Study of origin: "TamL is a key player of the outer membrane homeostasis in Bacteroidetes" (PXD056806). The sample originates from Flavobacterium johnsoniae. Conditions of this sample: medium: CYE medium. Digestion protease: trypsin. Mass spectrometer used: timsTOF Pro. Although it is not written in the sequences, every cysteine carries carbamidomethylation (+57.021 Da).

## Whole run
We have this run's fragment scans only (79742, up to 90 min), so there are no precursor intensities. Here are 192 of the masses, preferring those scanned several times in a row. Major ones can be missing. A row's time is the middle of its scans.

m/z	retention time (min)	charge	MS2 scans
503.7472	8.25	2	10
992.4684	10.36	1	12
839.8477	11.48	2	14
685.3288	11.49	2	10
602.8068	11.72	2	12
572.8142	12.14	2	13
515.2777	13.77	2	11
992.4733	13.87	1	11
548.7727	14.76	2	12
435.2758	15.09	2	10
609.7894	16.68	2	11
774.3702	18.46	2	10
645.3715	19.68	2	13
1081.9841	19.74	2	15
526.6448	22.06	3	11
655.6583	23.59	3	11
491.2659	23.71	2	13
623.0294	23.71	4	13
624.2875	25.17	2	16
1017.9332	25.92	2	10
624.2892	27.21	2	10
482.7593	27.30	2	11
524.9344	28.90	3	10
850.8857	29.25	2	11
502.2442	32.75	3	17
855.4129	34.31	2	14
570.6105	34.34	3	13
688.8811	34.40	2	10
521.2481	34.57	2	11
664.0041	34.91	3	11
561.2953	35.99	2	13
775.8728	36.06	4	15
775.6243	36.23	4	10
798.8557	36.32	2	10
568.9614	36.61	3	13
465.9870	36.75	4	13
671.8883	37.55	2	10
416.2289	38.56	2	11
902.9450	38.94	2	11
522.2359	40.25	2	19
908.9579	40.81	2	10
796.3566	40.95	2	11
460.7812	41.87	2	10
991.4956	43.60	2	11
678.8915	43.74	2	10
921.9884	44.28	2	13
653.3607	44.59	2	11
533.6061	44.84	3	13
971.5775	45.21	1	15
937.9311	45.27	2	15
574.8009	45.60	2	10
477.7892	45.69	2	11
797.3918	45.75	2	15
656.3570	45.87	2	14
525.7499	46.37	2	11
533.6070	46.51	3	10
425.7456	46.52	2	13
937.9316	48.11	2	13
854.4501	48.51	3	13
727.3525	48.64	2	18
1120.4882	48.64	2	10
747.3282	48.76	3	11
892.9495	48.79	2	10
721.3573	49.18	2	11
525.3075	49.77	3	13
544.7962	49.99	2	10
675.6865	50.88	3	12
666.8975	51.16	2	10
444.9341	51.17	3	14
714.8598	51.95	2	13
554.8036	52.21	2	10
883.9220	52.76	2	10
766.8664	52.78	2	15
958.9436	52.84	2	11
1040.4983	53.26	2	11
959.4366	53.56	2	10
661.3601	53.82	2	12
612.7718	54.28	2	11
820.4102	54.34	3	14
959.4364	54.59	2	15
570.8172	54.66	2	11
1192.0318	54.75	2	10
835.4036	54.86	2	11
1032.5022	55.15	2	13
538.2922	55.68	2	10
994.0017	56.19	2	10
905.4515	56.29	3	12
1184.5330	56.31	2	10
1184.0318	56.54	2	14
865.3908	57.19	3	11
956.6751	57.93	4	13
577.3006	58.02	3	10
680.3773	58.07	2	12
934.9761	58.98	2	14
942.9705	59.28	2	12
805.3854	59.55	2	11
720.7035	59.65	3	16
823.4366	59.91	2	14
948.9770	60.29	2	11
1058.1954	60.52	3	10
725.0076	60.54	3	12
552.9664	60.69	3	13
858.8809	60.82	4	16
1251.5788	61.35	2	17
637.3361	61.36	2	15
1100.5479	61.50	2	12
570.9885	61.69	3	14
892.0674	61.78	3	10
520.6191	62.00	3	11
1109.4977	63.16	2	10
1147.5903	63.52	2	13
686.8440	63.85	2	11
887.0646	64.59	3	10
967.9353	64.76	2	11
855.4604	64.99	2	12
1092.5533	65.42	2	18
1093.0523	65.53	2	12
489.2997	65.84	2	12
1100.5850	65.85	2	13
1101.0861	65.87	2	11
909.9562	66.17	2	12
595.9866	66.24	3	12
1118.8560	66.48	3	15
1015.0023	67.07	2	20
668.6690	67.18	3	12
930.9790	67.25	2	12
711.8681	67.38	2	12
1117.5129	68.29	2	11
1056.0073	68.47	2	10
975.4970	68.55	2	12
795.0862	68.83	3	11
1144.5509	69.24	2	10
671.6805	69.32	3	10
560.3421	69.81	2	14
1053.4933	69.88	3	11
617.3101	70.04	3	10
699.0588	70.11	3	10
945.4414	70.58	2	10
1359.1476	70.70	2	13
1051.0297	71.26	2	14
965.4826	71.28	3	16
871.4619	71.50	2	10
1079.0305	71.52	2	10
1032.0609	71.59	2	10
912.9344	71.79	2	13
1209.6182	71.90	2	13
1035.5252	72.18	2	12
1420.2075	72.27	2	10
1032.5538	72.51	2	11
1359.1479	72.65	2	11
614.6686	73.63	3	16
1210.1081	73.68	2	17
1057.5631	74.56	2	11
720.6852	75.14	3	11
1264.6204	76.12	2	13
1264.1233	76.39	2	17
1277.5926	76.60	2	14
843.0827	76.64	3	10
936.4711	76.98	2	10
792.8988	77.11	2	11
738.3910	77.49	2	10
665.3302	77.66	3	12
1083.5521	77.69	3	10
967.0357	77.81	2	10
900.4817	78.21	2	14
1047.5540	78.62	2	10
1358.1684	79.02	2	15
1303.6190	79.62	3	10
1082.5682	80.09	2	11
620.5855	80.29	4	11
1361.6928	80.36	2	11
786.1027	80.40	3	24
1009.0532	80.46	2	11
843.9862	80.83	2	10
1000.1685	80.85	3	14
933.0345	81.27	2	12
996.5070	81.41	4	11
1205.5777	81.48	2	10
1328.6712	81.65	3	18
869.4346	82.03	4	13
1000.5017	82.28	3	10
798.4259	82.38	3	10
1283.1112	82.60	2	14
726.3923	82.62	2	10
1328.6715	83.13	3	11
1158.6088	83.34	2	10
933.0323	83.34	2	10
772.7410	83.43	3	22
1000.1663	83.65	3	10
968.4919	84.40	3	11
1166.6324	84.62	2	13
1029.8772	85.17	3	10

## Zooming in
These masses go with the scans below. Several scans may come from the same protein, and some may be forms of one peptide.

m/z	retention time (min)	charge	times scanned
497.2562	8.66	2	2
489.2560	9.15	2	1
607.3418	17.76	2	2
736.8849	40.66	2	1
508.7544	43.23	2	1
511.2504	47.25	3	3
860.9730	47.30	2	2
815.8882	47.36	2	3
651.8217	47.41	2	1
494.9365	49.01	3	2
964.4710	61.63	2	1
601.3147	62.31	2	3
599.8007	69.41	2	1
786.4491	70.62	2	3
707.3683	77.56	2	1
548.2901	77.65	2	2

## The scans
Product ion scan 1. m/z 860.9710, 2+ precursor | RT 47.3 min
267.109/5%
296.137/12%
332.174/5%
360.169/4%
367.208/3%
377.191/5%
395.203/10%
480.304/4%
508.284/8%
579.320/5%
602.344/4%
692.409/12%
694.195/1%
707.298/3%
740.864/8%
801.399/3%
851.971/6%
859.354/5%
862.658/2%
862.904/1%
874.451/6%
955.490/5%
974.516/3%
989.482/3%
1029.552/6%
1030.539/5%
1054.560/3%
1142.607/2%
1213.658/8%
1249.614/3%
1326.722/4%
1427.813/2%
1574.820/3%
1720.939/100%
What each peak is: b3 at 296.14, a4 at 367.21, b4-H2O at 377.19, b4 at 395.20, b5 at 508.28, b6 at 579.32, y6 at 602.34, b7 at 692.41, p-H2O 2+ at 851.97, y10-NH3 at 955.49, b10-NH3 at 974.52, y11 at 1029.55, y12 at 1142.61, y13 at 1213.66, y14 at 1326.72, b17 at 1574.82
First choice: GHTVIAIGQNAGEVAGVK
Estimated probability: 0.90
From: CoA-binding domain-containing protein (Fjoh_0363, A5FN25)

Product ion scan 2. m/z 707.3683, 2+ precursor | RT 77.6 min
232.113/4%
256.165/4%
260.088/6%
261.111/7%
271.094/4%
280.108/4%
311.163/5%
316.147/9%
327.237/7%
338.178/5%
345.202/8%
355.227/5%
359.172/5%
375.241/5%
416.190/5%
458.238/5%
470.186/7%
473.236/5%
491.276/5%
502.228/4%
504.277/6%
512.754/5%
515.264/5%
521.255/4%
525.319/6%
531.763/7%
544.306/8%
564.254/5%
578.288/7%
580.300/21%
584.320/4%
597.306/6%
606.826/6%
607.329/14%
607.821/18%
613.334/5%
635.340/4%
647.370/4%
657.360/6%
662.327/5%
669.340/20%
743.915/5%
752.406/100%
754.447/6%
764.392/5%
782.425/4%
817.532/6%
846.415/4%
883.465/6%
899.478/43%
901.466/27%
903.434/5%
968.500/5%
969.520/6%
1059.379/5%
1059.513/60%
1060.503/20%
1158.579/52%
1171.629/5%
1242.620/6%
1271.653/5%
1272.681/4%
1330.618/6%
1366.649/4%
What each peak is: b3 at 256.17, a4 at 327.24, y2 at 338.18, b4 at 355.23, b5 at 515.26, b6 at 662.33, y6 at 752.41, y7 at 899.48, y8 at 1059.51, y9 at 1158.58, y10 at 1271.65
First choice: AAIVCFPGIFYR
Estimated probability: 0.99
From: site-specific DNA-methyltransferase (adenine-specific) (Fjoh_4393, A5FBM8)

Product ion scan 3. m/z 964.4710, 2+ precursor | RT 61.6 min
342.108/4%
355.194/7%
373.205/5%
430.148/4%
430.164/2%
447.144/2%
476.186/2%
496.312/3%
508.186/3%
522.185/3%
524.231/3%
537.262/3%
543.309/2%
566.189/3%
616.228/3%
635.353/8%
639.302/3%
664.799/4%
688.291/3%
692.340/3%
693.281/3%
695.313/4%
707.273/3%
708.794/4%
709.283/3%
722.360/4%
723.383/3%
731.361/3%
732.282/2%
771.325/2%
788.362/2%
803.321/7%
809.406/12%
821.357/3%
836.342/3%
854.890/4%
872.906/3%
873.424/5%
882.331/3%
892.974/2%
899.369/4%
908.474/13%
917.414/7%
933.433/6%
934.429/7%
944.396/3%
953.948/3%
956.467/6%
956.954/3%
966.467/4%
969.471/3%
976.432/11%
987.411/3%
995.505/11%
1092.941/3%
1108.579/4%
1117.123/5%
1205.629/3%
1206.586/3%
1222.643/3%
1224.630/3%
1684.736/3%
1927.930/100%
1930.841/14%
What each peak is: y3-H2O at 355.19, y3 at 373.21, int. ENDY at 522.19, y5 at 635.35, b6-H2O at 688.29, y6 at 722.36, b7-NH3 at 803.32, y7 at 809.41, y8 at 908.47, b8 at 933.43, b8 isotope at 934.43, y9 at 995.51, y10 at 1108.58, b11 at 1206.59, y11 at 1222.64, p at 1927.93
First choice: IAENDYNLSVSSYVEPK
Estimated probability: 0.99
From: site-specific DNA-methyltransferase (adenine-specific) (Fjoh_4393, A5FBM8)

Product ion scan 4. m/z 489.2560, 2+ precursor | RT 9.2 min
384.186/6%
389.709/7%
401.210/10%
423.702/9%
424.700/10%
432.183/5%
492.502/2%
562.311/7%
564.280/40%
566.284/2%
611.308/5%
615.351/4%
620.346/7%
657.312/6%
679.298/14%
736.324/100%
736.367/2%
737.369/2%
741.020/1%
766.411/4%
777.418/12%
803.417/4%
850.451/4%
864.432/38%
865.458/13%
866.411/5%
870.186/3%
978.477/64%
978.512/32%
What each peak is: y3-NH3 at 384.19, y3 at 401.21, y7-H2O 2+ at 423.70, y4 at 564.28, b6-NH3 at 657.31, y5 at 679.30, y6 at 736.32, y7 at 864.43
First choice: LKGDYPER
Estimated probability: 0.99
From: DNA ligase (ligA, A5FE87)

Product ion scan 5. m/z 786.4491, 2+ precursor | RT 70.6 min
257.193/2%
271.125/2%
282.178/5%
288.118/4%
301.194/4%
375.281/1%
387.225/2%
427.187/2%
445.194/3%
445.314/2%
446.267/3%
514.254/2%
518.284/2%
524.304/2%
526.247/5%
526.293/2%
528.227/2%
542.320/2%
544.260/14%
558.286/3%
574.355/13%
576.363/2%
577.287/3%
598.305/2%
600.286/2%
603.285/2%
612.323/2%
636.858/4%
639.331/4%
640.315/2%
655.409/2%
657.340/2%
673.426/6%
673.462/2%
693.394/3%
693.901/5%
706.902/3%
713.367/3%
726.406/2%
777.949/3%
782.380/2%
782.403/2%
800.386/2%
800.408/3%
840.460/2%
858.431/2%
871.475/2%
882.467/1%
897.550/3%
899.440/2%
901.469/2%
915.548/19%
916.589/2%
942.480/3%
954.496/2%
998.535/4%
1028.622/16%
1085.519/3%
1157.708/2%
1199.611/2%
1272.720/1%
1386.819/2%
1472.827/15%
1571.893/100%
What each peak is: b3-H2O at 282.18, int. SLDE at 445.19, y4 at 445.31, b5-H2O at 526.25, b5 at 544.26, y5 at 574.36, y11 2+ at 636.86, b6-H2O at 639.33, y6-H2O at 655.41, b6 at 657.34, y6 at 673.43, y12 2+ at 693.39, p-NH3 2+ at 777.95, y8-H2O at 897.55, y8 at 915.55, b9 at 998.54, y9 at 1028.62, y11 at 1272.72, y13 at 1472.83, p at 1571.89
First choice: VSLDELELVEAVKK
Estimated probability: 0.99
From: DNA mismatch repair protein MutS2 (SAMN05444388_11072, A0A1M5SPA9)

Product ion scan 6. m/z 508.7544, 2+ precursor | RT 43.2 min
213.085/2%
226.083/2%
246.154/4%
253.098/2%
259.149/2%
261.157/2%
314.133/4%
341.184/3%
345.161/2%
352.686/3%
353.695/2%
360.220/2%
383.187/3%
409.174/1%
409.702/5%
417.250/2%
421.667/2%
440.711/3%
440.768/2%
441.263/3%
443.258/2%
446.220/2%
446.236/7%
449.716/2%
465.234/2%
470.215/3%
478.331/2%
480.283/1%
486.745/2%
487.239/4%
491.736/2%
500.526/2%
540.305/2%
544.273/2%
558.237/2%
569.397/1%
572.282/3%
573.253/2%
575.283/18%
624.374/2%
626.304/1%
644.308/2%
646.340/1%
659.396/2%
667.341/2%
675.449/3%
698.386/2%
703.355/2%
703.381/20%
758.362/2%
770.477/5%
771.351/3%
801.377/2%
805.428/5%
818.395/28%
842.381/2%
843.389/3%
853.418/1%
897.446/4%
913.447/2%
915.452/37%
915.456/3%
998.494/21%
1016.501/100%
What each peak is: y2 at 246.15, b3 at 314.13, int. PDK at 341.18, y7 2+ at 409.70, y4 at 446.24, y8-NH3 2+ at 449.72, y5 at 575.28, y6 at 703.38, b7 at 771.35, y7-NH3 at 801.38, y7 at 818.40, b8 at 842.38, y8-H2O at 897.45, y8 at 915.45, p at 1016.50
First choice: TPDKEAEAR
Estimated probability: 0.99
From: Large ribosomal subunit protein uL1 (rplA, A5FIJ0)

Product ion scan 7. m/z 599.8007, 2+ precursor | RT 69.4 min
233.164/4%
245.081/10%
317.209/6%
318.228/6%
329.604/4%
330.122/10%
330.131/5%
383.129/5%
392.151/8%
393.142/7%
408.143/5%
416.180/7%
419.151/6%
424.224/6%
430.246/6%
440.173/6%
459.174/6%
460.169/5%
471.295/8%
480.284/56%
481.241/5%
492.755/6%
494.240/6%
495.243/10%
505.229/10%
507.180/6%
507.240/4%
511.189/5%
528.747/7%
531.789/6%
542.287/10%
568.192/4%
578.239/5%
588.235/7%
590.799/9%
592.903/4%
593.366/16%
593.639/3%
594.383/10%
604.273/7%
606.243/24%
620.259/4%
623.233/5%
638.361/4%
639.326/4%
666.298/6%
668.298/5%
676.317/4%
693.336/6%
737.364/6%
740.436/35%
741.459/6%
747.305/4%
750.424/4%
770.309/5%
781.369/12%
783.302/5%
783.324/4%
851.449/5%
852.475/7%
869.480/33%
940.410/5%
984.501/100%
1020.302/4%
What each peak is: b3 at 330.13, int. FIY at 424.22, b4 at 459.17, y4 at 480.28, y8 2+ at 492.76, int. DEFI at 505.23, y9 2+ at 542.29, b5-H2O at 588.24, p-H2O 2+ at 590.80, y5 at 593.37, b5 at 606.24, y6 at 740.44, y7 at 869.48, y8 at 984.50
First choice: DVDEFIYIGK
Estimated probability: 0.99
From: TPR repeat-containing protein (Fjoh_0488, A5FMN9)

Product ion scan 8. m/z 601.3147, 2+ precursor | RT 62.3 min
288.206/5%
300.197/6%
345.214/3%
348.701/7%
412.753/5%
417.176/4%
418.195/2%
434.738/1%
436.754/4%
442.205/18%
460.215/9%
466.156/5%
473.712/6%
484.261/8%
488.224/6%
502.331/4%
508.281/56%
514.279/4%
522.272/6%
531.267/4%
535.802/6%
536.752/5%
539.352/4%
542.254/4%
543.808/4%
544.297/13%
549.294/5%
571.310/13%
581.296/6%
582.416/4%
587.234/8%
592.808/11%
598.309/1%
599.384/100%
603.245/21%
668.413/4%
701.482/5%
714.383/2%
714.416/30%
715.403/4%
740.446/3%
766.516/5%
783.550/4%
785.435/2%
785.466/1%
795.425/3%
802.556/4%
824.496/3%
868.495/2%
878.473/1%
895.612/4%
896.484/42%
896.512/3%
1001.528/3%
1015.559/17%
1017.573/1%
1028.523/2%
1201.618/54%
What each peak is: y2 at 288.21, y5 2+ at 300.20, y6-H2O 2+ at 348.70, b4 at 417.18, y4 at 502.33, y9 2+ at 508.28, y10 2+ at 543.81, p-NH3 2+ at 592.81, y5 at 599.38, b6 at 603.25, y6 at 714.42, y7 at 785.47, y8 at 868.50, y9 at 1015.56, p at 1201.62
First choice: DAFT[-18.0106]ADPTLLR
Estimated probability: 0.85
Next best: other - 0.15
From: TPR repeat-containing protein (Fjoh_0488, A5FMN9)

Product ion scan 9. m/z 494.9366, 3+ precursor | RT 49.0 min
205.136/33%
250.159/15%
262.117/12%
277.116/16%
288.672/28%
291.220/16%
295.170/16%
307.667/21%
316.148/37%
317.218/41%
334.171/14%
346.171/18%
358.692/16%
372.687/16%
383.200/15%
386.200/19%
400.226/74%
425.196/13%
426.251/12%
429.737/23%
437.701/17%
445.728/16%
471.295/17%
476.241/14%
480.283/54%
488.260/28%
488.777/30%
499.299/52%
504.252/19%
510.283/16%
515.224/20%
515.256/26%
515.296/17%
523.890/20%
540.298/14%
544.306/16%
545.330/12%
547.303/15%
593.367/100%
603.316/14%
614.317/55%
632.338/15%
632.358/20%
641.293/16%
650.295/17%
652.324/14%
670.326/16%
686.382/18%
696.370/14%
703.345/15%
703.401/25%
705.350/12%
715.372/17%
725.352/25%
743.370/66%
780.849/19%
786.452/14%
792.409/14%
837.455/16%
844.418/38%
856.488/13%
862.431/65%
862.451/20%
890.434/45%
Against scan 7, the neutral mass is about 284.20 Da heavier. The peaks in common include scan 7's y4 and y5. Moved by the same mass: that scan's b4 to 743.37 (b6 here), b5 to 890.43 (b7 here).
What each peak is: y5-NH3 2+ at 288.67, b5 2+ at 307.67, y3 at 317.22, b3-NH3 at 383.20, b3 at 400.23, b7 2+ at 445.73, y4 at 480.28, b4 at 499.30, y5 at 593.37, a6 at 715.37, b6-H2O at 725.35, b6 at 743.37, b7 at 890.43
First choice: RKDVDEFIYIGK
Estimated probability: 0.99
From: TPR repeat-containing protein (Fjoh_0488, A5FMN9)

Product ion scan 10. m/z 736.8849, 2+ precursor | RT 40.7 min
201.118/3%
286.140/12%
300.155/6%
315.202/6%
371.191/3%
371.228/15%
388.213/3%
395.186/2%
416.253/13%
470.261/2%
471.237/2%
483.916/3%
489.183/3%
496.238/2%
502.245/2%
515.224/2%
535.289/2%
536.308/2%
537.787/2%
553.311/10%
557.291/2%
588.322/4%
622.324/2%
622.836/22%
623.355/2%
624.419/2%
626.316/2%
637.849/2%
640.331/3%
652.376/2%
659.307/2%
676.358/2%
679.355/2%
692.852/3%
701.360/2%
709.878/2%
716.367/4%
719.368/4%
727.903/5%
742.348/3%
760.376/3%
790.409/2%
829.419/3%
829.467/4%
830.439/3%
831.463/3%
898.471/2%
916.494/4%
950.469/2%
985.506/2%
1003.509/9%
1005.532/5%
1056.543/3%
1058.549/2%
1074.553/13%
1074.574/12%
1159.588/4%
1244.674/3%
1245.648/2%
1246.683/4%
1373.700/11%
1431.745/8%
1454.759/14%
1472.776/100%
What each peak is: b3 at 286.14, int. EGI at 300.16, y3 at 315.20, int. EGIA at 371.19, y4 at 416.25, b5 at 470.26, y5-H2O at 535.29, y10 2+ at 537.79, y5 at 553.31, b6 at 557.29, y12 2+ at 622.84, b7-H2O at 626.32, y6 at 716.37, y7 at 829.47, y8-H2O at 898.47, y8 at 916.49, y9-H2O at 985.51, y9 at 1003.51, y10-H2O at 1056.54, y10 at 1074.55, y12 at 1244.67, y13 at 1373.70, p at 1472.78
First choice: VEGIASSLYHTPAK
Estimated probability: 0.90
From: dTDP-4-dehydrorhamnose reductase (Fjoh_0332, A5FN47)

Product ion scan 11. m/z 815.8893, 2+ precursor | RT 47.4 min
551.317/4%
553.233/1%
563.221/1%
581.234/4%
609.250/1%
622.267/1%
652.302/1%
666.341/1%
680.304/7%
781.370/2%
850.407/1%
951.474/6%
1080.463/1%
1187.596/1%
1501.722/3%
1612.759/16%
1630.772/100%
What each peak is: y4 at 551.32, a6 at 553.23, b6-H2O at 563.22, b6 at 581.23, b12 2+ at 622.27, a7 at 652.30, y5 at 666.34, b7 at 680.30, y6 at 781.37, b9 at 850.41, y8 at 951.47, b11 at 1080.46, y10 at 1187.60, y14 at 1501.72, p at 1630.77
First choice: EAGADHVGLDDYLQK
Estimated probability: 0.99
From: Large ribosomal subunit protein uL1 (rplA, A5FIJ0)

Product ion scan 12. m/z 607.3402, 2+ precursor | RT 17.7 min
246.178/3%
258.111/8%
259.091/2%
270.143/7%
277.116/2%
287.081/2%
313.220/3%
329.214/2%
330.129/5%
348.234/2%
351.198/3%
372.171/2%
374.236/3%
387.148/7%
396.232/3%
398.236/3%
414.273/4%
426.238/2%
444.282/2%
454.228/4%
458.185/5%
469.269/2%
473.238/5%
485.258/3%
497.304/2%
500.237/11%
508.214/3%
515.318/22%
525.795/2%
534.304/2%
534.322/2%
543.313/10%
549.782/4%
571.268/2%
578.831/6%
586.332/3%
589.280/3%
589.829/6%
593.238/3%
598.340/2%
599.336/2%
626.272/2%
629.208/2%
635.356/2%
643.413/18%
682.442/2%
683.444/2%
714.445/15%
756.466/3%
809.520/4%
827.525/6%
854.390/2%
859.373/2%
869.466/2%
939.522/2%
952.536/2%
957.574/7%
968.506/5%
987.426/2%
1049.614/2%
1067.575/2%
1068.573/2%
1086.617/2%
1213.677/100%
What each peak is: y2 at 246.18, b3 at 258.11, int. PAT at 270.14, y3-H2O at 329.21, int. AEE at 330.13, b4 at 387.15, int. KPAT at 398.24, y8 2+ at 414.27, y5-H2O at 497.30, b5 at 500.24, y5 at 515.32, y10-H2O 2+ at 534.30, y10 2+ at 543.31, b6 at 571.27, y11 2+ at 578.83, p-H2O 2+ at 598.34, y6 at 643.41, y7 at 714.45, y8-H2O at 809.52, y8 at 827.53, b10 at 968.51, b11 at 1067.58, y10-NH3 at 1068.57, p at 1213.68
First choice: GAEELAKPATVK
Estimated probability: 0.99
From: TPR repeat-containing protein (Fjoh_0488, A5FMN9)

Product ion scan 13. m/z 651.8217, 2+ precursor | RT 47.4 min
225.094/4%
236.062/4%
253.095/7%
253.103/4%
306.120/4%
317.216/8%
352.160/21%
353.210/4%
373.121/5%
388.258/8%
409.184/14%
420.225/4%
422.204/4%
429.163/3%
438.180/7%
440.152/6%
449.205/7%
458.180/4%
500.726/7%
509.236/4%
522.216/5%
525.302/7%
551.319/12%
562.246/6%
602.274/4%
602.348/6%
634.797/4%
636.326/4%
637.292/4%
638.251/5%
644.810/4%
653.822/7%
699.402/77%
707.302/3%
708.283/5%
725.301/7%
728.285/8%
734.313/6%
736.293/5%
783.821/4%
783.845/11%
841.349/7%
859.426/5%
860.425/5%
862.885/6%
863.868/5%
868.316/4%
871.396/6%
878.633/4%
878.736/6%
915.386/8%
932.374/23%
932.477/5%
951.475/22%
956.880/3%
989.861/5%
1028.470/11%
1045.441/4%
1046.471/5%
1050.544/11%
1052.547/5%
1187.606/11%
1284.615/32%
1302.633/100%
Compared with scan 11, this peptide measures about 328.14 Da lighter. Recurring here: scan 11's y4, y8 and y10. Moved by the same mass: that scan's b6 to 253.10 (b2 here), b7 to 352.16 (b3 here).
What each peak is: a2 at 225.09, b2 at 253.10, b3 at 352.16, y3 at 388.26, b4 at 409.18, y4 at 551.32, b6 at 637.29, b7-H2O at 734.31, b8 at 915.39, y8 at 951.48, b9 at 1028.47, y9 at 1050.54, y10 at 1187.61, p at 1302.63
First choice: DHVGLDDYLQK
Estimated probability: 0.99
From: Large ribosomal subunit protein uL1 (rplA, A5FIJ0)

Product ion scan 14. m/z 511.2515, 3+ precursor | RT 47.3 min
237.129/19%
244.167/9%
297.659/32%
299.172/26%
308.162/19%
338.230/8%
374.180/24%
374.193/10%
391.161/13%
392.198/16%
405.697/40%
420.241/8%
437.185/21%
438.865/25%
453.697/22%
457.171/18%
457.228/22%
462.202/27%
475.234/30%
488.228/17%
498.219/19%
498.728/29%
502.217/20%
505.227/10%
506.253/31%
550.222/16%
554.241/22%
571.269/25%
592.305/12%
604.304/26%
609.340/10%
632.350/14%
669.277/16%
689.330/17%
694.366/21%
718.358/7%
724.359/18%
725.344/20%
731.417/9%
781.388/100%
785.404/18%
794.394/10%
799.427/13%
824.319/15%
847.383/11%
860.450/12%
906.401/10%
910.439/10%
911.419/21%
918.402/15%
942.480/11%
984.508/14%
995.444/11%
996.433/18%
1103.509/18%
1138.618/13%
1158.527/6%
What each peak is: y2 at 244.17, b3 at 374.19, int. GDAF at 391.16, int. FFP at 392.20, b4-H2O at 457.23, b8 2+ at 462.20, b4 at 475.23, y10-NH3 2+ at 571.27, y5-NH3 at 592.31, b5-H2O at 604.30, y5 at 609.34, y6 at 724.36, y7 at 781.39, y8 at 910.44, y10 at 1158.53
First choice: VHHTFEGDAFFPK
Estimated probability: 0.95
From: Dihydrofolate reductase (SAMN05444388_101473, A0A1M6QVM8)

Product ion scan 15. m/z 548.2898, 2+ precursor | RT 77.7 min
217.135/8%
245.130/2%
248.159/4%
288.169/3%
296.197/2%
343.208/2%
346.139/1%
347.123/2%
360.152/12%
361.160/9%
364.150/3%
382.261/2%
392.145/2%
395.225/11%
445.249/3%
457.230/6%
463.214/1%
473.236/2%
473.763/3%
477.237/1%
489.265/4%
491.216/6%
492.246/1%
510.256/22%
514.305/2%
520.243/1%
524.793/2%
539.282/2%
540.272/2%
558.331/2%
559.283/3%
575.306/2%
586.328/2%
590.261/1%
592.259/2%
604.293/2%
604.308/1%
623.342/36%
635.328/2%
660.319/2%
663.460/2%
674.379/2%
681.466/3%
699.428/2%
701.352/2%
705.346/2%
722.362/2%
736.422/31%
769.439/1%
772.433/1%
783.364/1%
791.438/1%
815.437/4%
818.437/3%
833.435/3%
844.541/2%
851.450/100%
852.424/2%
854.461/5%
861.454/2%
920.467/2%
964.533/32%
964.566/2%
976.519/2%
What each peak is: a2 at 217.14, b2 at 245.13, y2 at 248.16, int. DFT-H2O at 346.14, b3 at 360.15, int. DFT at 364.15, y3 at 395.23, a4 at 445.25, int. DLLD at 457.23, b4 at 473.24, y8-H2O 2+ at 473.76, y4-H2O at 492.25, y4 at 510.26, p-H2O 2+ at 539.28, a5 at 558.33, b5 at 586.33, y5 at 623.34, b6 at 701.35, y6 at 736.42, y7-H2O at 833.44, y7 at 851.45, y8 at 964.53
First choice: MLDLLDFTK
Estimated probability: 0.99
From: Muramoyltetrapeptide carboxypeptidase (SAMN05444388_101733, A0A1M5H888)

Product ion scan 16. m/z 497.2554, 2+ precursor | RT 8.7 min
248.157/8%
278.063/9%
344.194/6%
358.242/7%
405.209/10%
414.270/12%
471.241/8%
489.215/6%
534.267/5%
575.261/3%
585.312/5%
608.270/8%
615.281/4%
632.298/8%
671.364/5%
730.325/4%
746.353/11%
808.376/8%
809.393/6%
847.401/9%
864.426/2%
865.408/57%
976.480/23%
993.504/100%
What each peak is: y2 at 248.16, y3-H2O at 344.19, b5-NH3 at 615.28, b5 at 632.30, b6 at 746.35, b7 at 847.40, y7 at 865.41, p at 993.50
First choice: KM[+15.9949]ENINTK
Estimated probability: 0.98
From: DNA mismatch repair protein MutS2 (SAMN05444388_11072, A0A1M5SPA9)

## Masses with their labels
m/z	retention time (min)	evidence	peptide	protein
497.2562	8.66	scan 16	KM[+15.9949]ENINTK	DNA mismatch repair protein MutS2 (A0A1M5SPA9)
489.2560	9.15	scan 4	LKGDYPER	ligA
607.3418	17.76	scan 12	GAEELAKPATVK	TPR repeat-containing protein (A5FMN9)
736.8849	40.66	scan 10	VEGIASSLYHTPAK	dTDP-4-dehydrorhamnose reductase (A5FN47)
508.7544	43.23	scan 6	TPDKEAEAR	rplA
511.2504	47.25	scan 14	VHHTFEGDAFFPK	Dihydrofolate reductase (A0A1M6QVM8)
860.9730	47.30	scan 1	GHTVIAIGQNAGEVAGVK	CoA-binding domain-containing protein (A5FN25)
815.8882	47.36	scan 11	EAGADHVGLDDYLQK	rplA
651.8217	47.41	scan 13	DHVGLDDYLQK	rplA
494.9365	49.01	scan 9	RKDVDEFIYIGK	TPR repeat-containing protein (A5FMN9)
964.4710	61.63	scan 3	IAENDYNLSVSSYVEPK	site-specific DNA-methyltransferase (adenine-specific) (A5FBM8)
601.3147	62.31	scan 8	DAFT[-18.0106]ADPTLLR	TPR repeat-containing protein (A5FMN9)
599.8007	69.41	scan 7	DVDEFIYIGK	TPR repeat-containing protein (A5FMN9)
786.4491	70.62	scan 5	VSLDELELVEAVKK	DNA mismatch repair protein MutS2 (A0A1M5SPA9)
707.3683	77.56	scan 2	AAIVCFPGIFYR	site-specific DNA-methyltransferase (adenine-specific) (A5FBM8)
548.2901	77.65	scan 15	MLDLLDFTK	Muramoyltetrapeptide carboxypeptidase (A0A1M5H888)

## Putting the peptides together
- Scans 2 and 3: 2 peptides of site-specific DNA-methyltransferase (adenine-specific) (Fjoh_4393, A5FBM8). These scans cover residues 351-362 and 461-477 of its 515 residues.
- Scans 5 and 16: 2 peptides of DNA mismatch repair protein MutS2 (SAMN05444388_11072, A0A1M5SPA9). These scans cover residues 560-567 and 708-721 of its 721 residues.
- Scans 6, 11 and 13: 3 peptides of Large ribosomal subunit protein uL1 (rplA, A5FIJ0). These scans cover residues 80-103 of its 229 residues.
- Scans 7, 8, 9 and 12: 4 peptides of TPR repeat-containing protein (Fjoh_0488, A5FMN9). These scans cover residues 119-130, 183-193 and 499-510 of its 556 residues.